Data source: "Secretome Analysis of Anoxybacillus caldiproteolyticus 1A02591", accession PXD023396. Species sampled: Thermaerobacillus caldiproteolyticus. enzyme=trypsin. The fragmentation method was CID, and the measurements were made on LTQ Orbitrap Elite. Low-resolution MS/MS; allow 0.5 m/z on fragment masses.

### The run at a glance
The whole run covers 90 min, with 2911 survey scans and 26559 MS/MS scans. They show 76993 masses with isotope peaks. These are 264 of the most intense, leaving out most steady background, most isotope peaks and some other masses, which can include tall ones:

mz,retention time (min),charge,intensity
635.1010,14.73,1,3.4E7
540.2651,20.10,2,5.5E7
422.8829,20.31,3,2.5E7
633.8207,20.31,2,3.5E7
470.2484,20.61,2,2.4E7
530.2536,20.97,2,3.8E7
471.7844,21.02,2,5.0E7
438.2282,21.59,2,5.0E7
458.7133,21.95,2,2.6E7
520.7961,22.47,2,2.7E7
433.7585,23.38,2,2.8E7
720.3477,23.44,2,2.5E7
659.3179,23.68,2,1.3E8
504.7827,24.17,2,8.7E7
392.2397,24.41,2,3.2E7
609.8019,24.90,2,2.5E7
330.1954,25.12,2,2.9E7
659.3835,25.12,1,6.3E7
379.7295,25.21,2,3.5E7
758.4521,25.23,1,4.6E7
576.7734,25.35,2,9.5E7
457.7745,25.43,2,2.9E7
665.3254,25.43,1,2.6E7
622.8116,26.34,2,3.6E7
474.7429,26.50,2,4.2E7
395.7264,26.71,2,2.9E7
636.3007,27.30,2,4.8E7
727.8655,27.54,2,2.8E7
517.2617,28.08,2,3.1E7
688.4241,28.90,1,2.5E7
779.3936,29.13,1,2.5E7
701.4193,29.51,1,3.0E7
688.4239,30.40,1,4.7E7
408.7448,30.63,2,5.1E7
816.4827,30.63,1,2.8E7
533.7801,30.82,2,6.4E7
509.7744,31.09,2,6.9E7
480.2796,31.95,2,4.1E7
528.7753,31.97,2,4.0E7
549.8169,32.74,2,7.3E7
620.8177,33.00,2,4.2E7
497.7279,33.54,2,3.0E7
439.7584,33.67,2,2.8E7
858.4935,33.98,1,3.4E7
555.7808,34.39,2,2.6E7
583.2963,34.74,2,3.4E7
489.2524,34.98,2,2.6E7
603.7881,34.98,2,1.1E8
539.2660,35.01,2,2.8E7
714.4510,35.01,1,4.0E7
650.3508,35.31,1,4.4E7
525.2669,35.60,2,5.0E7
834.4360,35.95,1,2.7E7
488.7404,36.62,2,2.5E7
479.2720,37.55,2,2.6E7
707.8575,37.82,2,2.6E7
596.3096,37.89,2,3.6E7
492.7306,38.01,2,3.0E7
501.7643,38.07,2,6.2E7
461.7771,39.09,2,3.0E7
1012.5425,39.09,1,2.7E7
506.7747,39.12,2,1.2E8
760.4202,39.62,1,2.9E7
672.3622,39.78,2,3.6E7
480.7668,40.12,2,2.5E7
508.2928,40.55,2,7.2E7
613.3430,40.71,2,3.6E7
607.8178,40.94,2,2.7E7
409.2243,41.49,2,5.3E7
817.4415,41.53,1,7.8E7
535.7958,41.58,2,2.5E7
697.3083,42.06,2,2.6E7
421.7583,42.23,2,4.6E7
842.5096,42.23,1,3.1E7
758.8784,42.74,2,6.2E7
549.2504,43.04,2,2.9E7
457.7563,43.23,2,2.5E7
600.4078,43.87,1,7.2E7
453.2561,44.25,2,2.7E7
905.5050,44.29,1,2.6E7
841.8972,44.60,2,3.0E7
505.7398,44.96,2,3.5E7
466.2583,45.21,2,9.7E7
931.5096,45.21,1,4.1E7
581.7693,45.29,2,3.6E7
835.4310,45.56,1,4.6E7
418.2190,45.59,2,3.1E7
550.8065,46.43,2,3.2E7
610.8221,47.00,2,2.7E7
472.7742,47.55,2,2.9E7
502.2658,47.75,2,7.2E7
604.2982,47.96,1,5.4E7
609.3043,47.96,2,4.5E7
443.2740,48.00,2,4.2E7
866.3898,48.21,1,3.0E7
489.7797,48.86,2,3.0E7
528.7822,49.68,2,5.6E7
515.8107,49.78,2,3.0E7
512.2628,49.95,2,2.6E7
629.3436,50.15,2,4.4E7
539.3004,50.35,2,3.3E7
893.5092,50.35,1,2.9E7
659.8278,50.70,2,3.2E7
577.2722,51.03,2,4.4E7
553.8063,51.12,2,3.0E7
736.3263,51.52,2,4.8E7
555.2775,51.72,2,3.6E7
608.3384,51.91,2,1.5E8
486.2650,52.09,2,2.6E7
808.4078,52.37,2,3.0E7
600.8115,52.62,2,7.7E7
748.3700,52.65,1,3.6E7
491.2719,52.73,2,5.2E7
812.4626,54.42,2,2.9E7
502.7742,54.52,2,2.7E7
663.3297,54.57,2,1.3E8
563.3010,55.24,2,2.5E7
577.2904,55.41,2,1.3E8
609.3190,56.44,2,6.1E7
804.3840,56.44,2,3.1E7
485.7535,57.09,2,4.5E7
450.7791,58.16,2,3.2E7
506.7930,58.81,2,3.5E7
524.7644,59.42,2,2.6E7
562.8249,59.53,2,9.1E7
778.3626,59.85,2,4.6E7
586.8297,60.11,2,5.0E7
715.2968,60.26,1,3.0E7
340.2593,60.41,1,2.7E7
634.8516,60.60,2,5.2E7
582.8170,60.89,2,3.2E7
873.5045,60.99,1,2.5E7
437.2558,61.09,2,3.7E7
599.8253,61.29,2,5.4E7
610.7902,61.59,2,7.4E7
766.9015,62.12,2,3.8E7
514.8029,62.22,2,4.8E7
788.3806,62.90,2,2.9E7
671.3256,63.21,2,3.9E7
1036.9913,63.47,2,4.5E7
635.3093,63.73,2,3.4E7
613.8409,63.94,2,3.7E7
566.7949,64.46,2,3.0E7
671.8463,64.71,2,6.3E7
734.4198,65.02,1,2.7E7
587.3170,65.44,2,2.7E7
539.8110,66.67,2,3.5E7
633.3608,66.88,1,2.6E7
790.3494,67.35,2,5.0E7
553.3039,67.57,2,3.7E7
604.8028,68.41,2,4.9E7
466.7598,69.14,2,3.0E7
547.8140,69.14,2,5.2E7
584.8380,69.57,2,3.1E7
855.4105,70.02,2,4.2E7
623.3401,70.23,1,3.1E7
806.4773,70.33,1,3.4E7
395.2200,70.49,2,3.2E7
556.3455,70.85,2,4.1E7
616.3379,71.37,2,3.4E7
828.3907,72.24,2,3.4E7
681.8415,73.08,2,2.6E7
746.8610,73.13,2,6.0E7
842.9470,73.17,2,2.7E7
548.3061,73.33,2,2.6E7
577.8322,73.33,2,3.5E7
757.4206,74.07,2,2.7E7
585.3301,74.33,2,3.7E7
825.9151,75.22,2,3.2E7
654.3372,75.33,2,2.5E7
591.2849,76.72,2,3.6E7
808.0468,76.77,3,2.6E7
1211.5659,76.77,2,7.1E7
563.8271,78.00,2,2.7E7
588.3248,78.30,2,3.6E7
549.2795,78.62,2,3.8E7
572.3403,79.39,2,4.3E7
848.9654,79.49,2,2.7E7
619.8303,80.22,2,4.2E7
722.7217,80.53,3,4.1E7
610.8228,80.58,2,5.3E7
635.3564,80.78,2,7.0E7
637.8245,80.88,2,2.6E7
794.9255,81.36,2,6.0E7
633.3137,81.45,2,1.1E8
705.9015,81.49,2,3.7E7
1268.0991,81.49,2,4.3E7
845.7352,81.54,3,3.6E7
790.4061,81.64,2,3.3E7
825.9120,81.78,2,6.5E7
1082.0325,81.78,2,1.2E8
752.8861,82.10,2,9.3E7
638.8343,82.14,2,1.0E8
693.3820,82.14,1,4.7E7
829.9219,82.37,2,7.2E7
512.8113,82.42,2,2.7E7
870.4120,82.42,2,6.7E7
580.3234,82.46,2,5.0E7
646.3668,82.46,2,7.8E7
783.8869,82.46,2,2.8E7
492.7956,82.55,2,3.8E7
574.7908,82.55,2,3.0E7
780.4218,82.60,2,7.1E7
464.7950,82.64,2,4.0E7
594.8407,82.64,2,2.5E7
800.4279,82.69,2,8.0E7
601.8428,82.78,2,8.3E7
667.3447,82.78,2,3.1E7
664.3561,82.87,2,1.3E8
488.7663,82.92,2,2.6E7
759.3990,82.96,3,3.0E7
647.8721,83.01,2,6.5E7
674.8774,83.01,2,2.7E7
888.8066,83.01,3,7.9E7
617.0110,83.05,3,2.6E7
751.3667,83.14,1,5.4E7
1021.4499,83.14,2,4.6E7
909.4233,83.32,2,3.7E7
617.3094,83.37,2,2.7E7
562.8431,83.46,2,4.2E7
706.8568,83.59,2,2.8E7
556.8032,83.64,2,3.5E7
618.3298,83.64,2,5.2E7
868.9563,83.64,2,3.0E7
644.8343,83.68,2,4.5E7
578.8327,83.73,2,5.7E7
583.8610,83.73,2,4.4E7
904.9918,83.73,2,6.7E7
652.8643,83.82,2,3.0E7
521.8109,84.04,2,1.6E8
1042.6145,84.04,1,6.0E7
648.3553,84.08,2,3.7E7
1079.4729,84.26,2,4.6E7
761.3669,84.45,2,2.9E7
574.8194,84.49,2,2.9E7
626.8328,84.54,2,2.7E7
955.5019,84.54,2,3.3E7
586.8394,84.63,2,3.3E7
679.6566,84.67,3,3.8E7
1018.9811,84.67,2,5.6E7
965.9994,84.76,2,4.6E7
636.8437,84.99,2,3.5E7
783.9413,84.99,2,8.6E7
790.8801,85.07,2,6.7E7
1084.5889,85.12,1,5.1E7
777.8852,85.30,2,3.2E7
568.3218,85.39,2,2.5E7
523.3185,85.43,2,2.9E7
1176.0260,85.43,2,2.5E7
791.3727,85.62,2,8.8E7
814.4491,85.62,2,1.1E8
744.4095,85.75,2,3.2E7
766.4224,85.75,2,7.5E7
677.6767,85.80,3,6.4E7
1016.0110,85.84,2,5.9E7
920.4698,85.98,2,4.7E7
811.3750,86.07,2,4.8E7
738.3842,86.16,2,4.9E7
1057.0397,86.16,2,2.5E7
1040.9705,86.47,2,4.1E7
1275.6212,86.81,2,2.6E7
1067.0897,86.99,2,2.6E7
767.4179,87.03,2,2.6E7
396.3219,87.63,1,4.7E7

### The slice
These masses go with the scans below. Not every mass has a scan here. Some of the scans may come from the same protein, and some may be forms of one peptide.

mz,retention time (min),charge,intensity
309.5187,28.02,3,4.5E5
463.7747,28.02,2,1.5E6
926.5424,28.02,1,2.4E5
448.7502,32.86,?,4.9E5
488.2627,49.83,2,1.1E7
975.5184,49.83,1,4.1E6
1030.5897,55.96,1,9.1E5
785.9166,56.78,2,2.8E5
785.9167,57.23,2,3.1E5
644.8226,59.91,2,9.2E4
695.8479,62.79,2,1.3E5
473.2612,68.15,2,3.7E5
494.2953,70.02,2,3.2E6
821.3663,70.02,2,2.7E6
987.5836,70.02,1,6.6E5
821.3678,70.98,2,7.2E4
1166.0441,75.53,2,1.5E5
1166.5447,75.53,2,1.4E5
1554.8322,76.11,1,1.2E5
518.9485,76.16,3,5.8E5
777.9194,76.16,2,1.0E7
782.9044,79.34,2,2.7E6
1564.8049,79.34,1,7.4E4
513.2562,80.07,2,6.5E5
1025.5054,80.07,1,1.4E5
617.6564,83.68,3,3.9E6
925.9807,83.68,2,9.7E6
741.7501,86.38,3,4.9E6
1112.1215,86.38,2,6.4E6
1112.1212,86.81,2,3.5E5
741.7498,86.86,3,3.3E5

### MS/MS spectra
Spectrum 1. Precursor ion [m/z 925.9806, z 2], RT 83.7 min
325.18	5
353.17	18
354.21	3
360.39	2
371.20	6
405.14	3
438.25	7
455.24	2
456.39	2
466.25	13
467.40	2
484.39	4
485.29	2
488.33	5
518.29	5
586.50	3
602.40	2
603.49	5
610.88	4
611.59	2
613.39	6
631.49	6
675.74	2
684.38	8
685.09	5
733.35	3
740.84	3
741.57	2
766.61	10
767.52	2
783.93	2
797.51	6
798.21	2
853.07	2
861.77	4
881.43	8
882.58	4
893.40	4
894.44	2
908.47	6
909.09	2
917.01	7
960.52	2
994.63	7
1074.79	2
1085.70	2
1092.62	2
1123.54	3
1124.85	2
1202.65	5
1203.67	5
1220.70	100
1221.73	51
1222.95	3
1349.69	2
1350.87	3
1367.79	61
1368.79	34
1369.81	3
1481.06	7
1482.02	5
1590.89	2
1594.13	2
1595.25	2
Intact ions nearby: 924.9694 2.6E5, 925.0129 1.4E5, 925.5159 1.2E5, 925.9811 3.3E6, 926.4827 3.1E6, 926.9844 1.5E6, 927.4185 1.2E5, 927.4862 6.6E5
First choice: EQLIFPEIDYDKVNK
Estimated confidence: very strong
Assigned peaks: 353.17 b3-H2O, 360.39 y3, 371.20 b3, 456.39 a4, 466.25 b4-H2O, 484.39 b4, 488.33 y4, 586.50 y5-NH3, 610.88 y10²⁺, 613.39 b5-H2O, 631.49 b5, 684.38 y11²⁺, 766.61 y6, 767.52 y6+i, 797.51 y13²⁺, 861.77 y14²⁺, 881.43 y7, 882.58 y7+i, 994.63 y8, 1085.70 b9, 1123.54 y9, 1202.65 y10-H2O, 1203.67 y10-NH3, 1220.70 y10, 1221.73 y10+i, 1349.69 y11-H2O, 1350.87 y11-NH3, 1367.79 y11, 1368.79 y11+i, 1481.06 y12, 1482.02 y12+i, 1590.89 b13

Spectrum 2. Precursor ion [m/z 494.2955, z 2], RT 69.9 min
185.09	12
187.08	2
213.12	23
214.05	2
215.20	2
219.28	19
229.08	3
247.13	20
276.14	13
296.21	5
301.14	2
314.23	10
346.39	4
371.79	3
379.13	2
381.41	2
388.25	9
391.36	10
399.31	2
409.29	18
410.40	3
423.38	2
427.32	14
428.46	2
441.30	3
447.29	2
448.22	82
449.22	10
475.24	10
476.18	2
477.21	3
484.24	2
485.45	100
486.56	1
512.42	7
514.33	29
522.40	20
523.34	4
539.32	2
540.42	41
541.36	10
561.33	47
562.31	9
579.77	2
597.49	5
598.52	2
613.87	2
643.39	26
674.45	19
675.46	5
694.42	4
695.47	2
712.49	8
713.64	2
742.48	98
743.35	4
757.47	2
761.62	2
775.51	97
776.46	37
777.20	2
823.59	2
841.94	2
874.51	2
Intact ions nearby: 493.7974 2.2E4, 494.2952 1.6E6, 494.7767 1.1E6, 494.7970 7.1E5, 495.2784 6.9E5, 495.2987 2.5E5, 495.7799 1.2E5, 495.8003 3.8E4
First choice: IVTILGDTR
Estimated confidence: very strong
Assigned peaks: 185.09 a2, 213.12 b2, 276.14 y2, 296.21 b3-H2O, 314.23 b3, 388.25 y7²⁺, 391.36 y3, 399.31 a4, 409.29 b4-H2O, 410.40 b4-H2O+i, 427.32 b4, 428.46 b4+i, 448.22 y4, 449.22 y4+i, 485.45 p-H2O²⁺, 512.42 a5, 522.40 b5-H2O, 523.34 b5-H2O+i, 540.42 b5, 541.36 b5+i, 561.33 y5, 562.31 y5+i, 597.49 b6, 598.52 b6+i, 674.45 y6, 675.46 y6+i, 694.42 b7-H2O, 712.49 b7, 713.64 b7+i, 775.51 y7, 776.46 y7+i, 874.51 y8

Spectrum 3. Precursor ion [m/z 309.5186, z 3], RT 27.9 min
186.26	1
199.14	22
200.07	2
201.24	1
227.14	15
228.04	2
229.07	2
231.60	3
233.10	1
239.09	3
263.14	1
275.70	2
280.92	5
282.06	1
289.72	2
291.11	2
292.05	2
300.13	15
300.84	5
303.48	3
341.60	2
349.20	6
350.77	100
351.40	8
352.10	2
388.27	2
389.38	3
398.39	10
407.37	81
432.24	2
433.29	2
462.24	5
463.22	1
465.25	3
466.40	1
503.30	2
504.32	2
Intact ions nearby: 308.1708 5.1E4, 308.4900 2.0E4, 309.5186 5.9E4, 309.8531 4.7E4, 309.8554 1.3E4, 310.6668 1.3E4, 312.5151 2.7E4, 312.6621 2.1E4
First choice: ILTHISSR
Estimated confidence: very strong
Assigned peaks: 199.14 a2, 227.14 b2, 231.60 y4²⁺, 300.13 y5²⁺ or a3, 349.20 y3, 350.77 y6²⁺, 398.39 y7-H2O²⁺, 407.37 y7²⁺, 462.24 y4, 463.22 y4+i, 465.25 b4, 466.40 b4+i

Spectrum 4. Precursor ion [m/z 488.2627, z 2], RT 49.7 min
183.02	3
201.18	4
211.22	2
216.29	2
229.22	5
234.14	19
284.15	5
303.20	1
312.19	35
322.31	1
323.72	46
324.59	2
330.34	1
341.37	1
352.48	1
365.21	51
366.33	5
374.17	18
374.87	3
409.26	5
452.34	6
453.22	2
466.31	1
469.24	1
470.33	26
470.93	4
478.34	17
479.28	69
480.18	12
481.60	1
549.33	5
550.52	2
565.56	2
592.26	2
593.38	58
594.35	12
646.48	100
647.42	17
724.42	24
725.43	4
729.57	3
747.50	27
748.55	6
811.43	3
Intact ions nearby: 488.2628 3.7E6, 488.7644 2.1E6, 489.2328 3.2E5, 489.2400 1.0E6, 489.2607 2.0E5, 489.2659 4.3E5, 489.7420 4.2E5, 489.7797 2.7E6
First choice: EVTPALMSK
Estimated confidence: very strong
Assigned peaks: 201.18 a2, 211.22 b2-H2O, 229.22 b2, 234.14 y2, 312.19 b3-H2O, 323.72 y6²⁺, 365.21 y3, 366.33 y3+i, 374.17 y7²⁺, 409.26 b4-H2O, 470.33 a5, 478.34 y4, 479.28 p-H2O²⁺, 549.33 y5, 550.52 y5+i, 593.38 b6-H2O, 594.35 b6-H2O+i, 646.48 y6, 647.42 y6+i, 724.42 b7-H2O, 729.57 y7-H2O, 747.50 y7, 748.55 y7+i, 811.43 b8-H2O

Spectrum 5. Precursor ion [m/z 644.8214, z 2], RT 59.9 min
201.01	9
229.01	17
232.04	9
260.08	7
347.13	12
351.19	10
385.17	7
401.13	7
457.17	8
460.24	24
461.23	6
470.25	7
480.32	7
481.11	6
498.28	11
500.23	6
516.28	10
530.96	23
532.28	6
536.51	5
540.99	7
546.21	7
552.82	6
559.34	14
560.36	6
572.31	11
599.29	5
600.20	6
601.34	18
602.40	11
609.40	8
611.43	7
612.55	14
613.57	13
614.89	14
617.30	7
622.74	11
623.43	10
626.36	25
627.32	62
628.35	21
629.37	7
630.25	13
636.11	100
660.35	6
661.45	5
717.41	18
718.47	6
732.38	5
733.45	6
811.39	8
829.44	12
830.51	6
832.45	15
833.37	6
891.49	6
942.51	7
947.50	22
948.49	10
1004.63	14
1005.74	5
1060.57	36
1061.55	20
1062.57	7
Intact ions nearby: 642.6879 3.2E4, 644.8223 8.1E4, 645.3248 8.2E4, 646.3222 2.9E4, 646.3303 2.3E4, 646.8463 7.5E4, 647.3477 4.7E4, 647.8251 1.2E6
First choice: VELDDGTVIDGR
Estimated confidence: very strong
Assigned peaks: 201.01 a2, 229.01 b2, 232.04 y2, 347.13 y3, 457.17 b4, 460.24 y4, 461.23 y4+i, 530.96 y10²⁺, 559.34 y5, 560.36 y5+i, 572.31 b5, 601.34 a6, 611.43 b6-H2O, 636.11 p-H2O²⁺, 660.35 y6, 717.41 y7, 718.47 y7+i, 811.39 b8-H2O, 829.44 b8, 830.51 b8+i, 832.45 y8, 833.37 y8+i, 942.51 b9, 947.50 y9, 948.49 y9+i, 1060.57 y10, 1061.55 y10+i

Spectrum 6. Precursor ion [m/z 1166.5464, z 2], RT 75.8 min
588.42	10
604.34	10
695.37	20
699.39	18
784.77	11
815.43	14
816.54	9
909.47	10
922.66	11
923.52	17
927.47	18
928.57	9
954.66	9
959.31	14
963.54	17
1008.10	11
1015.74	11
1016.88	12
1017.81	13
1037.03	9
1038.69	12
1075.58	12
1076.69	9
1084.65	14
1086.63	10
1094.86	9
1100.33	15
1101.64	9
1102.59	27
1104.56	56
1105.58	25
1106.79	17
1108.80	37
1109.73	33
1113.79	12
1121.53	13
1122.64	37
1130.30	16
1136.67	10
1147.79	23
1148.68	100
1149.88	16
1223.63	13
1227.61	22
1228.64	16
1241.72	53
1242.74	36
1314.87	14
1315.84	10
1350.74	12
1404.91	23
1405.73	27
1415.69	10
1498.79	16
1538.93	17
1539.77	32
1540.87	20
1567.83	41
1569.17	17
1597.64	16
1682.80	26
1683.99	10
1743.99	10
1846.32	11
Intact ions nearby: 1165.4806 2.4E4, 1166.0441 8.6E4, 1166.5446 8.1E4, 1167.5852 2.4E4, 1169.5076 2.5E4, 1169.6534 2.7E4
First choice: DGELAYDYYHSTTVQAAEVAK isolated at M+1
Estimated confidence: very strong
Assigned peaks: 588.42 y6, 699.39 y7-NH3, 815.43 y8, 816.54 y8+i, 909.47 b8-H2O, 923.52 y16²⁺, 927.47 b8, 928.57 b8+i, 959.31 y17²⁺, 1015.74 y18²⁺, 1086.63 y11-H2O, 1104.56 y11, 1105.58 y11+i, 1108.80 y20²⁺, 1227.61 b10, 1228.64 b10+i, 1241.72 y12, 1242.74 y12+i, 1404.91 y13, 1415.69 b12, 1567.83 y14, 1682.80 y15, 1683.99 y15+i

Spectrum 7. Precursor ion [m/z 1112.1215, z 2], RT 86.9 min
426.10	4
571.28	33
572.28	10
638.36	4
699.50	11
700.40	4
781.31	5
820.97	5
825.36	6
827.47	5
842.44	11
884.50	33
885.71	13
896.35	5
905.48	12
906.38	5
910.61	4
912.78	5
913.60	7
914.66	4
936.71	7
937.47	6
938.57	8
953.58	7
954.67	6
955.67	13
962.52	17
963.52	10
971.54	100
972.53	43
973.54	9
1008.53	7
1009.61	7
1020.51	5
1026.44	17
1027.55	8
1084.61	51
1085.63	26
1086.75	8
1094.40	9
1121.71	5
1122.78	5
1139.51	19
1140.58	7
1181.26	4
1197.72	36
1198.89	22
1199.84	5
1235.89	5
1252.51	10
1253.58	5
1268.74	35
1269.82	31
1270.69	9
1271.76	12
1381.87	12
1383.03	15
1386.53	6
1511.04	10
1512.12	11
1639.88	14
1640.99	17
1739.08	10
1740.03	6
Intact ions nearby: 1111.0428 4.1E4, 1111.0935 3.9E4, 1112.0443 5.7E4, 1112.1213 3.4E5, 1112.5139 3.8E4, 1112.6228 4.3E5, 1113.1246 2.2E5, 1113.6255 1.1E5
First choice: ALDNAVEELALISGQKPVVTR
Estimated confidence: very strong
Assigned peaks: 571.28 y5, 572.28 y5+i, 699.50 y6, 700.40 y6+i, 820.97 y15²⁺, 825.36 b8-NH3, 827.47 y7, 842.44 b8, 884.50 y8, 905.48 y17²⁺, 962.52 y18²⁺, 971.54 y9, 972.53 y9+i, 1008.53 b10-H2O, 1026.44 b10, 1027.55 b10+i, 1084.61 y10, 1085.63 y10+i, 1139.51 b11, 1140.58 b11+i, 1197.72 y11, 1198.89 y11+i, 1252.51 b12, 1253.58 b12+i, 1268.74 y12, 1269.82 y12+i, 1381.87 y13, 1511.04 y14, 1512.12 y14+i, 1639.88 y15, 1640.99 y15+i, 1739.08 y16, 1740.03 y16+i

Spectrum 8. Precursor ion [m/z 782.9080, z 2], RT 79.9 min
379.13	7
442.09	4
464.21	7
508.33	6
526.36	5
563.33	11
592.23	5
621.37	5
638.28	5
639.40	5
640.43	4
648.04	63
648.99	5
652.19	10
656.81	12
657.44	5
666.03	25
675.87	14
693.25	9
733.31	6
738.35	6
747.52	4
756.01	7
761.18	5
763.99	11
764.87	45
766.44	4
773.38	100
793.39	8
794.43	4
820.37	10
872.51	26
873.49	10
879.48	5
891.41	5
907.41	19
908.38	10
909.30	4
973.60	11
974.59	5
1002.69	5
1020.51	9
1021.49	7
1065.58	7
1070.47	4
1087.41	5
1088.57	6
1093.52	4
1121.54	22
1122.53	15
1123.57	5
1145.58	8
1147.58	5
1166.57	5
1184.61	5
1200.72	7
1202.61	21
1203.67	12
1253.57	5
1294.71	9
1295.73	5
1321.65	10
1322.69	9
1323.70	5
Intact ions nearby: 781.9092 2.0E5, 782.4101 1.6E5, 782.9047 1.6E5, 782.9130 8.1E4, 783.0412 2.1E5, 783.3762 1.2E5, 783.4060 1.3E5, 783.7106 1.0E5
First choice: SFQGGDTPLVVYGPK
Estimated confidence: very strong
Assigned peaks: 464.21 y4, 563.33 y5, 592.23 b6, 656.81 y13-H2O²⁺, 666.03 y13²⁺, 693.25 b7, 872.51 y8, 873.49 y8+i, 973.60 y9, 974.59 y9+i, 1088.57 y10, 1145.58 y11, 1184.61 y12-H2O, 1202.61 y12, 1203.67 y12+i, 1321.65 b13, 1322.69 b13+i

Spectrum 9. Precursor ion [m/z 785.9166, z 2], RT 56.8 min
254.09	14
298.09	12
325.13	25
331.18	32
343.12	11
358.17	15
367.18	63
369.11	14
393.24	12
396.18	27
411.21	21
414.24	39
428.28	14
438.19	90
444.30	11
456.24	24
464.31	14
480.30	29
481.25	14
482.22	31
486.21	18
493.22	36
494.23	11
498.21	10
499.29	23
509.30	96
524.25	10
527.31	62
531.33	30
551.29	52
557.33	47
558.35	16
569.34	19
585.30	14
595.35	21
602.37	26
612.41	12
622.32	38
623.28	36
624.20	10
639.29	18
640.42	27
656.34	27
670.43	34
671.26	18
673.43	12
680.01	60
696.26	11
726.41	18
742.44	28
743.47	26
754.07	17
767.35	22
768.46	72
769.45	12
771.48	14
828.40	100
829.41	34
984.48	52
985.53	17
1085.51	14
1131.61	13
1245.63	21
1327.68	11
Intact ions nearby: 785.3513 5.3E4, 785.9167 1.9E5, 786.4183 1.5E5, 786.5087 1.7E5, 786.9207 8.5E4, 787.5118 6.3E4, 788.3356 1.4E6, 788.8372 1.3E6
First choice: IVINM[+15.9949]GVGDAVQNPK
Estimated confidence: very strong
Assigned peaks: 298.09 a3, 358.17 y3, 464.31 y9²⁺, 486.21 y4, 493.22 y10²⁺, 569.34 b5-H2O, 585.30 y5, 639.29 y6-NH3, 656.34 y6, 680.01 y13²⁺, 726.41 b7-NH3, 771.48 y7, 828.40 y8, 829.41 y8+i, 984.48 y10, 985.53 y10+i, 1085.51 b11, 1131.61 y11, 1245.63 y12, 1327.68 b13

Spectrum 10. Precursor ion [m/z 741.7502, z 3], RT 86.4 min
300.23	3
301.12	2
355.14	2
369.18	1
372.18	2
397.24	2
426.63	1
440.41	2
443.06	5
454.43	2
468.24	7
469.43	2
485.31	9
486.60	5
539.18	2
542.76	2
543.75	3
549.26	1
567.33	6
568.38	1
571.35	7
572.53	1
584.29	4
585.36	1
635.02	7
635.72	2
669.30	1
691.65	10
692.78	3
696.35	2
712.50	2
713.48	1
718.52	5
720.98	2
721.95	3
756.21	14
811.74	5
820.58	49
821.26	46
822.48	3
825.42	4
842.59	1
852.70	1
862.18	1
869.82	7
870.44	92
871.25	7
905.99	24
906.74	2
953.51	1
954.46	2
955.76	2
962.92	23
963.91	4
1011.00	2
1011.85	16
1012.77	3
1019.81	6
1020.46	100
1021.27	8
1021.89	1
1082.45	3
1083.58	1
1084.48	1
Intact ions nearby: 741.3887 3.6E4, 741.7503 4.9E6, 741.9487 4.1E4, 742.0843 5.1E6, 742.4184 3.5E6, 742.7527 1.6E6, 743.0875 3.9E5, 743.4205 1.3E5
Same neutral mass as scan 7, at another charge and at about the same time. Recurring here: that scan's y5, y15²⁺ and y18²⁺.
First choice: ALDNAVEELALISGQKPVVTR
Estimated confidence: very strong
Assigned peaks: 300.23 b3, 397.24 b4-NH3, 468.24 b5-NH3, 469.43 b5-NH3+i, 485.31 b5, 567.33 b6-NH3, 568.38 b6-NH3+i, 571.35 y5, 572.53 y5+i, 584.29 b6, 585.36 b6+i, 635.02 y12²⁺, 691.65 y13²⁺, 756.21 y14²⁺, 820.58 y15²⁺, 825.42 b8-NH3, 870.44 y16²⁺, 905.99 y17²⁺, 962.92 y18²⁺, 1020.46 y19²⁺

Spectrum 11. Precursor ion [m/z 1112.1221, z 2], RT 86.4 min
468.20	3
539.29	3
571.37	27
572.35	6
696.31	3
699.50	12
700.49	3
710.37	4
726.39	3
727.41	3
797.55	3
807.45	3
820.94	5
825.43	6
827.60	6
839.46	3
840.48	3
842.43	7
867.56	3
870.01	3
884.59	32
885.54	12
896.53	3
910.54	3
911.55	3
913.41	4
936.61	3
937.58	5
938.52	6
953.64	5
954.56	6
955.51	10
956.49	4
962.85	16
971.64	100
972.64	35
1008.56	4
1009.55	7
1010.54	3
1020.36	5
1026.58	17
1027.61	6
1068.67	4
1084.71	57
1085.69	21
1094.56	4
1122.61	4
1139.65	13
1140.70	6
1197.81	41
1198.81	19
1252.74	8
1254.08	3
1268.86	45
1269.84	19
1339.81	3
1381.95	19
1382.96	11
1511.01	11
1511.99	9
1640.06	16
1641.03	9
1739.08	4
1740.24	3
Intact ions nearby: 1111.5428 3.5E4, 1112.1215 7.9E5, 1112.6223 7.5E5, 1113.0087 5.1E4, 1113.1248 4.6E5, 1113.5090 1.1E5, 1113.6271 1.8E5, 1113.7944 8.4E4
Same neutral mass as scan 10, in a different charge state and at about the same time. Recurring here: that scan's y5, y16²⁺, y18²⁺ and y19²⁺.
First choice: ALDNAVEELALISGQKPVVTR
Estimated confidence: very strong
Assigned peaks: 468.20 b5-NH3, 571.37 y5, 572.35 y5+i, 696.31 b7-NH3, 699.50 y6, 700.49 y6+i, 825.43 b8-NH3, 827.60 y7, 842.43 b8, 867.56 y8-NH3, 870.01 y16²⁺, 884.59 y8, 885.54 y8+i, 937.58 b9-H2O, 938.52 b9-NH3, 954.56 y9-NH3, 955.51 b9, 956.49 b9+i, 962.85 y18²⁺, 971.64 y9, 972.64 y9+i, 1008.56 b10-H2O, 1009.55 b10-NH3, 1010.54 b10-NH3+i, 1020.36 y19²⁺, 1026.58 b10, 1027.61 b10+i, 1084.71 y10, 1085.69 y10+i, 1122.61 b11-NH3, 1139.65 b11, 1140.70 b11+i, 1197.81 y11, 1198.81 y11+i, 1252.74 b12, 1268.86 y12, 1269.84 y12+i, 1339.81 b13, 1381.95 y13, 1382.96 y13+i, 1511.01 y14, 1511.99 y14+i, 1640.06 y15, 1641.03 y15+i, 1739.08 y16, 1740.24 y16+i

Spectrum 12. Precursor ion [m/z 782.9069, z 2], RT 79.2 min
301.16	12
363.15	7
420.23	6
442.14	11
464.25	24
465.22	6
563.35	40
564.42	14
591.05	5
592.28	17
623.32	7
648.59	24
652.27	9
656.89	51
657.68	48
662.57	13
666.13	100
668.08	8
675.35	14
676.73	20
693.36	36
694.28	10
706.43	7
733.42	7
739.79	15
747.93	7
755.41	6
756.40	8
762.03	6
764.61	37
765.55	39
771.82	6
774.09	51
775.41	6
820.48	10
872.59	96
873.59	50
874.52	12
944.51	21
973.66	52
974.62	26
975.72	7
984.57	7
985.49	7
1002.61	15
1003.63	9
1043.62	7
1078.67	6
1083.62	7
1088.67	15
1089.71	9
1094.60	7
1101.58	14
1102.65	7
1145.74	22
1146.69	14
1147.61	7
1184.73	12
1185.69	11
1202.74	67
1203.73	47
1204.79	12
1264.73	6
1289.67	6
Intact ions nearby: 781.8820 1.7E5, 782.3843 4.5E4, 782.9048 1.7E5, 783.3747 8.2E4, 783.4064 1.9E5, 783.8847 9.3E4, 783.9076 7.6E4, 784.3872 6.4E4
The same precursor as scan 8. The peaks in common include scan 8's y4, y5, y8, y9, y10, y11, y12 and y13²⁺.
First choice: SFQGGDTPLVVYGPK
Estimated confidence: very strong
Assigned peaks: 301.16 y3, 363.15 b3, 420.23 b4, 464.25 y4, 465.22 y4+i, 563.35 y5, 564.42 y5+i, 592.28 b6, 662.57 y6, 666.13 y13²⁺, 675.35 b7-H2O, 693.36 b7, 694.28 b7+i, 739.79 y14²⁺, 774.09 p-H2O²⁺, 775.41 y7, 872.59 y8, 873.59 y8+i, 973.66 y9, 974.62 y9+i, 984.57 b10-H2O, 985.49 b10-NH3, 1002.61 b10, 1003.63 b10+i, 1083.62 b11-H2O, 1088.67 y10, 1089.71 y10+i, 1101.58 b11, 1102.65 b11+i, 1145.74 y11, 1146.69 y11+i, 1184.73 y12-H2O, 1202.74 y12, 1203.73 y12+i, 1264.73 b12

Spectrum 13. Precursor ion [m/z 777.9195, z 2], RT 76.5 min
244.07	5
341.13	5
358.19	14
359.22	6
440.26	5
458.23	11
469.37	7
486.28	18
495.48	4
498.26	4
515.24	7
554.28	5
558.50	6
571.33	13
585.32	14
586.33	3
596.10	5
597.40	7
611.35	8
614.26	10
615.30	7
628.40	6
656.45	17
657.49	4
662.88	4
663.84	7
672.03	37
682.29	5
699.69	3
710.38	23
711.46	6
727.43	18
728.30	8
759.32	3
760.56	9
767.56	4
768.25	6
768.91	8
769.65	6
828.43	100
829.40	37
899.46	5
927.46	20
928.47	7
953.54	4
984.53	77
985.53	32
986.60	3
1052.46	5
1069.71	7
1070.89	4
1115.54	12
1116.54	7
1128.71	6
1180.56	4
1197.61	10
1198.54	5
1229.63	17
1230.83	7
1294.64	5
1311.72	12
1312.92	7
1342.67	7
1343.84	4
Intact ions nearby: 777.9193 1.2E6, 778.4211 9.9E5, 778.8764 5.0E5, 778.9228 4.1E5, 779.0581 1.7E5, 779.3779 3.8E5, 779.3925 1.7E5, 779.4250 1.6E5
Relative to scan 9, this peptide measures about 15.99 Da lighter. The peaks in common include that scan's y3, y4, y5, y6, y8 and y10. Moved by the same mass, divided by the ion's charge: that scan's b11 to 1069.71, b13 to 1311.72, y11 to 1115.54, y12 to 1229.63, y13²⁺ to 672.03.
First choice: IVINMGVGDAVQNPK
Estimated confidence: very strong
Assigned peaks: 244.07 y2, 341.13 y3-NH3, 358.19 y3, 440.26 b4, 486.28 y4, 554.28 b5-NH3, 571.33 b5, 585.32 y5, 586.33 y5+i, 611.35 b6-NH3, 628.40 b6, 656.45 y6, 657.49 y6+i, 672.03 y13²⁺, 710.38 b7-NH3, 711.46 b7-NH3+i, 727.43 b7, 728.30 b7+i, 767.56 b8-NH3, 768.91 p-H2O²⁺, 828.43 y8, 829.40 y8+i, 899.46 b9, 927.46 y9, 928.47 y9+i, 953.54 b10-NH3, 984.53 y10, 985.53 y10+i, 1052.46 b11-NH3, 1069.71 b11, 1070.89 b11+i, 1115.54 y11, 1116.54 y11+i, 1180.56 b12-NH3, 1197.61 b12, 1198.54 b12+i, 1229.63 y12, 1230.83 y12+i, 1294.64 b13-NH3, 1311.72 b13, 1342.67 y13, 1343.84 y13+i

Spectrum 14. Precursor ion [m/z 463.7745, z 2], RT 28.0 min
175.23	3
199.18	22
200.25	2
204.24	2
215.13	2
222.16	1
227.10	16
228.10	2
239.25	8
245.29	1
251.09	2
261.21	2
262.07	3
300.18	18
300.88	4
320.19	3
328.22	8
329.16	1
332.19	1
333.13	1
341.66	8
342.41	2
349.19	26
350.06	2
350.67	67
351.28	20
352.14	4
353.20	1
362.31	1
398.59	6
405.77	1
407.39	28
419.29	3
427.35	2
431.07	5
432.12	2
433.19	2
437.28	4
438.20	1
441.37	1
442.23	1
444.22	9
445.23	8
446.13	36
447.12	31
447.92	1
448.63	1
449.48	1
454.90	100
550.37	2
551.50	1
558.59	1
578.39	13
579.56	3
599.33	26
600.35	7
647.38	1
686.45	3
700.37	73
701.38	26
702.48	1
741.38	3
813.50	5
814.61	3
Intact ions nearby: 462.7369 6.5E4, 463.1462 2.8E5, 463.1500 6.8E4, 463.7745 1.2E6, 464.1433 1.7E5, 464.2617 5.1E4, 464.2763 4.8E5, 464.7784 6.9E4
The same neutral mass as scan 3, at another charge and at about the same time. The peaks in common include scan 3's b2, y3, y6²⁺ and y7²⁺.
First choice: ILTHISSR
Estimated confidence: very strong
Assigned peaks: 175.23 y1, 199.18 a2, 227.10 b2, 262.07 y2, 300.18 a3, 328.22 b3, 341.66 y6-H2O²⁺, 349.19 y3, 350.06 y3+i, 350.67 y6²⁺, 407.39 y7²⁺, 437.28 a4, 444.22 y4-H2O, 454.90 p-H2O²⁺, 550.37 a5, 578.39 b5, 579.56 b5+i, 599.33 y5, 600.35 y5+i, 700.37 y6, 701.38 y6+i, 813.50 y7, 814.61 y7+i

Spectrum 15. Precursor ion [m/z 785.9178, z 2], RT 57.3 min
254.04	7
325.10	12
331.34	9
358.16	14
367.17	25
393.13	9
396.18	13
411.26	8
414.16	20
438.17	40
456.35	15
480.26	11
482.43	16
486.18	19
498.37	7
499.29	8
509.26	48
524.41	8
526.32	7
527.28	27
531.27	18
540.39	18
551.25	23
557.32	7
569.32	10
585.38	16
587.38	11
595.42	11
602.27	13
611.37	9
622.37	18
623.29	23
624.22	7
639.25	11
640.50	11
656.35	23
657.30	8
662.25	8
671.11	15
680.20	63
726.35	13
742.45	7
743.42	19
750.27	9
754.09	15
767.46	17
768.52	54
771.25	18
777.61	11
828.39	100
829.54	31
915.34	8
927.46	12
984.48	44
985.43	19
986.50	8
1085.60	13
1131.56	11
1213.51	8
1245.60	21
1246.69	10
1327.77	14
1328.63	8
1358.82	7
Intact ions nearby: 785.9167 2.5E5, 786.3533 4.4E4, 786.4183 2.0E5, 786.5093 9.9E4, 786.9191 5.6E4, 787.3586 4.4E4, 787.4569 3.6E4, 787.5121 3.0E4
Same precursor as scan 9. The peaks in common include scan 9's y5, y6, y7, y8, y10, y11, y12 and y13²⁺.
First choice: IVINM[+15.9949]GVGDAVQNPK
Estimated confidence: very strong
Assigned peaks: 358.16 y3, 486.18 y4, 557.32 y11-H2O²⁺, 569.32 b5-H2O, 585.38 y5, 587.38 b5, 623.29 y12²⁺, 639.25 y6-NH3, 656.35 y6, 657.30 y6+i, 680.20 y13²⁺, 726.35 b7-NH3, 743.42 b7, 771.25 y7, 828.39 y8, 829.54 y8+i, 915.34 b9, 927.46 y9, 984.48 y10, 985.43 y10+i, 986.50 b10, 1085.60 b11, 1131.56 y11, 1213.51 b12, 1245.60 y12, 1246.69 y12+i, 1327.77 b13, 1328.63 b13+i, 1358.82 y13

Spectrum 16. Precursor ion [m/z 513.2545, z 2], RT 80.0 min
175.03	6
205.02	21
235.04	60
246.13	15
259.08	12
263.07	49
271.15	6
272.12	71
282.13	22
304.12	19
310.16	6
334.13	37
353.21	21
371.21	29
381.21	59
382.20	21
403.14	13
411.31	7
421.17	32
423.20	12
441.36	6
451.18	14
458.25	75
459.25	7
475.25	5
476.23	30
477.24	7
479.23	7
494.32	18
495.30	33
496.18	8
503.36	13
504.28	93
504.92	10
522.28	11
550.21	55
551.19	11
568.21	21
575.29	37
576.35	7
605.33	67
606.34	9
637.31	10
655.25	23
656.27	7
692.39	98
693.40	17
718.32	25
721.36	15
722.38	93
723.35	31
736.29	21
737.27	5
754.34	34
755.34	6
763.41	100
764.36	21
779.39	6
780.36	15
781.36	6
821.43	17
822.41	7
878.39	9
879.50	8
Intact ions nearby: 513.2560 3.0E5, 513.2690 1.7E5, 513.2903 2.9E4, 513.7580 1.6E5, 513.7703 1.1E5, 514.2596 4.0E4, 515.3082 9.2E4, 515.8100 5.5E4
First choice: DFASFSVPR
Estimated confidence: very strong
Assigned peaks: 175.03 y1, 235.04 a2, 263.07 b2, 272.12 y2, 334.13 b3, 353.21 y3-H2O, 371.21 y3, 403.14 b4-H2O, 421.17 b4, 441.36 y4-NH3, 458.25 y4, 459.25 y4+i, 504.28 p-H2O²⁺, 550.21 b5-H2O, 551.19 b5-H2O+i, 568.21 b5, 605.33 y5, 606.34 y5+i, 637.31 b6-H2O, 655.25 b6, 656.27 b6+i, 692.39 y6, 693.40 y6+i, 736.29 b7-H2O, 737.27 b7-H2O+i, 754.34 b7, 755.34 b7+i, 763.41 y7, 764.36 y7+i

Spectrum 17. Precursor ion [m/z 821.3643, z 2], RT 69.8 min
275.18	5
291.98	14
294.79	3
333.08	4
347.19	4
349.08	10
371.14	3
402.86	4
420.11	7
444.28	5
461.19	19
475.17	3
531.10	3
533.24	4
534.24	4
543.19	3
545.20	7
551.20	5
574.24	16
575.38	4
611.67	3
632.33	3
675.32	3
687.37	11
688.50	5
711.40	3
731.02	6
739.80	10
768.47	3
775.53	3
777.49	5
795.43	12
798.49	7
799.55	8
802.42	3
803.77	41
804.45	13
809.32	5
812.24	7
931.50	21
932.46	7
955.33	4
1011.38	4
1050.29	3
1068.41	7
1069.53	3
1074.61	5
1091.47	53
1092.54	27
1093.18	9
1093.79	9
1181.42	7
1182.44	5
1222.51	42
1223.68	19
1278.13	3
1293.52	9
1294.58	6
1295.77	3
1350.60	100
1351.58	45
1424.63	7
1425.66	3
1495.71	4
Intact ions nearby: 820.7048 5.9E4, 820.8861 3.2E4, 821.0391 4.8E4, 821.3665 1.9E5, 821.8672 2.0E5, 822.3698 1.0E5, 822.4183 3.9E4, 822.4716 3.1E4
First choice: YQGAMC[+57.0215]DELLNEAK
Estimated confidence: very strong
Assigned peaks: 275.18 b2-NH3, 291.98 b2, 347.19 y3, 349.08 b3, 420.11 b4, 461.19 y4, 533.24 b5-H2O, 534.24 b5-NH3, 551.20 b5, 574.24 y5, 575.38 y5+i, 687.37 y6, 688.50 y6+i, 739.80 y13²⁺, 798.49 y7-H2O, 809.32 b7-NH3, 931.50 y8, 932.46 y8+i, 955.33 b8, 1050.29 b9-H2O, 1068.41 b9, 1069.53 b9+i, 1091.47 y9, 1092.54 y9+i, 1181.42 b10, 1182.44 b10+i, 1222.51 y10, 1223.68 y10+i, 1293.52 y11, 1294.58 y11+i, 1350.60 y12, 1351.58 y12+i, 1424.63 b12, 1425.66 b12+i, 1495.71 b13

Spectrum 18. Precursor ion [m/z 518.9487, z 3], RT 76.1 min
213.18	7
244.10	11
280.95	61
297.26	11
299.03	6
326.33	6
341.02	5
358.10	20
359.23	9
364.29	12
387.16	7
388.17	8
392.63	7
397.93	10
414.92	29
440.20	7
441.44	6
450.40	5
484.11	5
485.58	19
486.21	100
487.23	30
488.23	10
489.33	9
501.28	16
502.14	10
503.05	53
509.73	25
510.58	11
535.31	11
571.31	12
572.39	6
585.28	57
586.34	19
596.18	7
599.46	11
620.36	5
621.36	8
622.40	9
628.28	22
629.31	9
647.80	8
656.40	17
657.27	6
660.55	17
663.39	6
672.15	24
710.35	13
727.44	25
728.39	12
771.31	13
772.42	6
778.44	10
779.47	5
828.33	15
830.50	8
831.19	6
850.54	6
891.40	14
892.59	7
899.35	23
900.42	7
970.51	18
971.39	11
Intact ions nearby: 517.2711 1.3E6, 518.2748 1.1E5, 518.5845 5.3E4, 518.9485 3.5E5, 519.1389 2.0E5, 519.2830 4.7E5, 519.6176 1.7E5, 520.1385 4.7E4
Same neutral mass as scan 13, in a different charge state and at about the same time. The peaks in common include that scan's b6, b7, b9, y2, y3, y4, y5 and y8.
First choice: IVINMGVGDAVQNPK
Estimated confidence: very strong
Assigned peaks: 213.18 b2, 244.10 y2, 326.33 b3, 358.10 y3, 364.29 b7²⁺, 392.63 b8²⁺, 414.92 y8²⁺, 440.20 b4, 450.40 b9²⁺, 485.58 b10²⁺, 486.21 y4, 487.23 y4+i, 535.31 b11²⁺, 571.31 b5, 572.39 b5+i, 585.28 y5, 586.34 y5+i, 599.46 b12²⁺, 628.28 b6, 629.31 b6+i, 656.40 y6 or b13²⁺, 710.35 b7-NH3, 727.44 b7, 728.39 b7+i, 771.31 y7, 772.42 y7+i, 828.33 y8, 899.35 b9, 900.42 b9+i, 970.51 b10, 971.39 b10+i

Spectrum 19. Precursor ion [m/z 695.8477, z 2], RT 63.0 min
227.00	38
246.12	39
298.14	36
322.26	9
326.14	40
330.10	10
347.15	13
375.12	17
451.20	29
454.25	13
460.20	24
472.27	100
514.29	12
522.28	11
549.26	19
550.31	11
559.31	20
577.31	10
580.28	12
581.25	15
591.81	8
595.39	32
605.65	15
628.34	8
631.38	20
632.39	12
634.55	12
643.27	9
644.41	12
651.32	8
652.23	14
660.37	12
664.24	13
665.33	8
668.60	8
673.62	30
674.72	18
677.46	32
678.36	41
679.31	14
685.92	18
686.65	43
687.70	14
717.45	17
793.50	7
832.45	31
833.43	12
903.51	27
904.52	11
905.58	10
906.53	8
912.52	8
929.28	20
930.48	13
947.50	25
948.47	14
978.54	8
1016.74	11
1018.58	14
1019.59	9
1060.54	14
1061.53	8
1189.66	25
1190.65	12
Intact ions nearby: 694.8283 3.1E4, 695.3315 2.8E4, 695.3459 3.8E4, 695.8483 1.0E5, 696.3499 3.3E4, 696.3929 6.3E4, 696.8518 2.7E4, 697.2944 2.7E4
First choice: TVELDDGTVIDGR isolated at M+1
Estimated confidence: very strong
Assigned peaks: 330.10 b3 or y3-NH3, 347.15 y3, 460.20 y4, 559.31 y5, 595.39 y11²⁺, 660.37 y6, 686.65 p-H2O²⁺, 717.45 y7, 832.45 y8, 833.43 y8+i, 912.52 b9-H2O, 947.50 y9, 948.47 y9+i, 1060.54 y10, 1061.53 y10+i, 1189.66 y11, 1190.65 y11+i

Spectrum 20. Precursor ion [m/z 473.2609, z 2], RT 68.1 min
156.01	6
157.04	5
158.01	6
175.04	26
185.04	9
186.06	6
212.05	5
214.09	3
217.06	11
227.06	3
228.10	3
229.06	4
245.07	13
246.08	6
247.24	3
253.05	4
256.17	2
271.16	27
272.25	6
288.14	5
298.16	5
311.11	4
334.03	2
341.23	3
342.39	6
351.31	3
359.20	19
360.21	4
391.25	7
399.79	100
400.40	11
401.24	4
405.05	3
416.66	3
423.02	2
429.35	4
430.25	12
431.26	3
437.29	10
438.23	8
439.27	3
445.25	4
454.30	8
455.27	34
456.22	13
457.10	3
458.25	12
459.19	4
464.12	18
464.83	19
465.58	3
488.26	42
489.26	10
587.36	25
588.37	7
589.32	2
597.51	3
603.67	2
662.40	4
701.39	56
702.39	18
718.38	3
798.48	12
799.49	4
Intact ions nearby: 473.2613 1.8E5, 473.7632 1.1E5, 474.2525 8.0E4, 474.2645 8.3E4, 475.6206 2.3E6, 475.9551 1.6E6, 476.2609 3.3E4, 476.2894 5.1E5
First choice: FPNVELAR
Estimated confidence: very strong
Assigned peaks: 175.04 y1, 217.06 a2, 227.06 b2-H2O, 245.07 b2, 359.20 b3 or y3, 399.79 y7²⁺, 430.25 a4, 458.25 b4, 459.19 b4+i, 464.12 p-H2O²⁺, 488.26 y4, 489.26 y4+i, 587.36 y5, 588.37 y5+i, 701.39 y6, 702.39 y6+i, 798.48 y7, 799.49 y7+i

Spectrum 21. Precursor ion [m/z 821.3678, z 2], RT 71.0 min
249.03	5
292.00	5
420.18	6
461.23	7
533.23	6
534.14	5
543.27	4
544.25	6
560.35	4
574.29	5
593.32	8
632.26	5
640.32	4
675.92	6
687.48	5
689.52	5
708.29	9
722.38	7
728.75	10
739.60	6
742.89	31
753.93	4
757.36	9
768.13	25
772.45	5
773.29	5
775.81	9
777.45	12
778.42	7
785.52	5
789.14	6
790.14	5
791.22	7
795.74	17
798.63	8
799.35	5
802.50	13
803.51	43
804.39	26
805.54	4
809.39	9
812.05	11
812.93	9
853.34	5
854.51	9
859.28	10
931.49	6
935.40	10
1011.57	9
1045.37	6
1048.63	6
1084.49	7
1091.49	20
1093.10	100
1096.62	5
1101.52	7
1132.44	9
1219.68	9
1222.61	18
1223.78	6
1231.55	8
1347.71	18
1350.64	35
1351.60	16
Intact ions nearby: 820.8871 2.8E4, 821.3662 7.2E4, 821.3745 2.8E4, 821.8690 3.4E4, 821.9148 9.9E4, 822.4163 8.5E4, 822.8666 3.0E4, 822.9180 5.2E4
Same precursor as scan 17. The peaks in common include that scan's b4, y4, y5, y6, y8, y9, y10 and y12.
First choice: YQGAMC[+57.0215]DELLNEAK
Estimated confidence: very strong
Assigned peaks: 292.00 b2, 420.18 b4, 461.23 y4, 533.23 b5-H2O, 574.29 y5, 675.92 y12²⁺, 687.48 y6, 799.35 y7-NH3, 809.39 b7-NH3, 931.49 y8, 1091.49 y9, 1222.61 y10, 1223.78 y10+i, 1350.64 y12, 1351.60 y12+i

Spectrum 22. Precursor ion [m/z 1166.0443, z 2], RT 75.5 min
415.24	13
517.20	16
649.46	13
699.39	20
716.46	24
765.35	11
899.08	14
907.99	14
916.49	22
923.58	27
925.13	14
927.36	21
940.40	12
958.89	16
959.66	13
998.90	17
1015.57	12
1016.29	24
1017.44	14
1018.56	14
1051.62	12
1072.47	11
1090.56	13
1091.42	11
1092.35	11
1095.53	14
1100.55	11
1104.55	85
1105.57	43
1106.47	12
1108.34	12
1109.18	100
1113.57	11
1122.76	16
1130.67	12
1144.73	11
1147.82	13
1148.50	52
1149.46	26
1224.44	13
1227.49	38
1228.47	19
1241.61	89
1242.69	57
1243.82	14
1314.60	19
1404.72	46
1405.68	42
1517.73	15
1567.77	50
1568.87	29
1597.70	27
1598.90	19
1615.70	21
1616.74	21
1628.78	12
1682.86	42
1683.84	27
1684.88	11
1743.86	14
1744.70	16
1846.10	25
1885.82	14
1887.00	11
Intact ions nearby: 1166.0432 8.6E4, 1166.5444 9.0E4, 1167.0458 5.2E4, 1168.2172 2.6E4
First choice: DGELAYDYYHSTTVQAAEVAK
Estimated confidence: very strong
Assigned peaks: 415.24 b4, 517.20 y5, 699.39 y7-NH3, 716.46 y7, 907.99 b16²⁺, 916.49 y9, 923.58 y16²⁺, 927.36 b8, 958.89 y17²⁺, 1015.57 y18²⁺, 1072.47 b9-H2O, 1090.56 b9, 1091.42 b9+i, 1104.55 y11, 1105.57 y11+i, 1227.49 b10, 1228.47 b10+i, 1241.61 y12, 1242.69 y12+i, 1314.60 b11, 1404.72 y13, 1405.68 y13+i, 1567.77 y14, 1568.87 y14+i, 1597.70 b14-H2O, 1598.90 b14-H2O+i, 1615.70 b14, 1616.74 b14+i, 1682.86 y15, 1683.84 y15+i, 1743.86 b15, 1744.70 b15+i, 1885.82 b17, 1887.00 b17+i

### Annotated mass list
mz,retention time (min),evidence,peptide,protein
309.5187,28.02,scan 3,ILTHISSR,rnz
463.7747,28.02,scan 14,ILTHISSR,rnz
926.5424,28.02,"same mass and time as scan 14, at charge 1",ILTHISSR,rnz
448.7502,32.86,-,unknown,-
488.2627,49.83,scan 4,EVTPALMSK,rplE
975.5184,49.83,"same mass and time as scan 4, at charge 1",EVTPALMSK,rplE
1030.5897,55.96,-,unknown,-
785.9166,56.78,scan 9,IVINM[+15.9949]GVGDAVQNPK,rplE
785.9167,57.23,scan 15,IVINM[+15.9949]GVGDAVQNPK,rplE
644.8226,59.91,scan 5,VELDDGTVIDGR,rnz
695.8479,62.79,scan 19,TVELDDGTVIDGR isolated at M+1,rnz
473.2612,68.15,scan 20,FPNVELAR,rnz
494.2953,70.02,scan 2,IVTILGDTR,rnz
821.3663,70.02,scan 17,YQGAMC[+57.0215]DELLNEAK,rnz
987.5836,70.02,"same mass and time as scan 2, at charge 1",IVTILGDTR,rnz
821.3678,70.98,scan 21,YQGAMC[+57.0215]DELLNEAK,rnz
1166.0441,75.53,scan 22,DGELAYDYYHSTTVQAAEVAK,rnz
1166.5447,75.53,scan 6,DGELAYDYYHSTTVQAAEVAK isolated at M+1,rnz
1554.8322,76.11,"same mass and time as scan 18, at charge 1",IVINMGVGDAVQNPK,rplE
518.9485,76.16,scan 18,IVINMGVGDAVQNPK,rplE
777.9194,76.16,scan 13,IVINMGVGDAVQNPK,rplE
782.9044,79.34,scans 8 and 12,SFQGGDTPLVVYGPK,rnz
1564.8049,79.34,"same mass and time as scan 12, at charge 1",SFQGGDTPLVVYGPK,rnz
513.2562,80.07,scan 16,DFASFSVPR,rnz
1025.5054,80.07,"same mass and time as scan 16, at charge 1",DFASFSVPR,rnz
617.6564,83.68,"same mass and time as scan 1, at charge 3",EQLIFPEIDYDKVNK,rplE
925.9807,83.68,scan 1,EQLIFPEIDYDKVNK,rplE
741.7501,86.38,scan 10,ALDNAVEELALISGQKPVVTR,rplE
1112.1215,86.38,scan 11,ALDNAVEELALISGQKPVVTR,rplE
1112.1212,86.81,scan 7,ALDNAVEELALISGQKPVVTR,rplE
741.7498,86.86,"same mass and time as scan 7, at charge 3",ALDNAVEELALISGQKPVVTR,rplE

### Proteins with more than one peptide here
- Scans 1, 4, 7, 9, 10, 11, 13, 15 and 18: 4 peptides of Large ribosomal subunit protein uL5 (rplE, A0A7V9ZA93, Thermaerobacillus caldiproteolyticus). These scans cover residues 11-19, 34-69 and 134-148 of its 179 residues.
- Scans 2, 3, 5, 6, 8, 12, 14, 16, 17, 19, 20, 21 and 22: 9 peptides of Ribonuclease Z (rnz, A0A7W0BWF6, Thermaerobacillus caldiproteolyticus). These scans cover residues 80-94, 182-194, 205-213, 238-258, 266-287 and 290-306 of its 308 residues.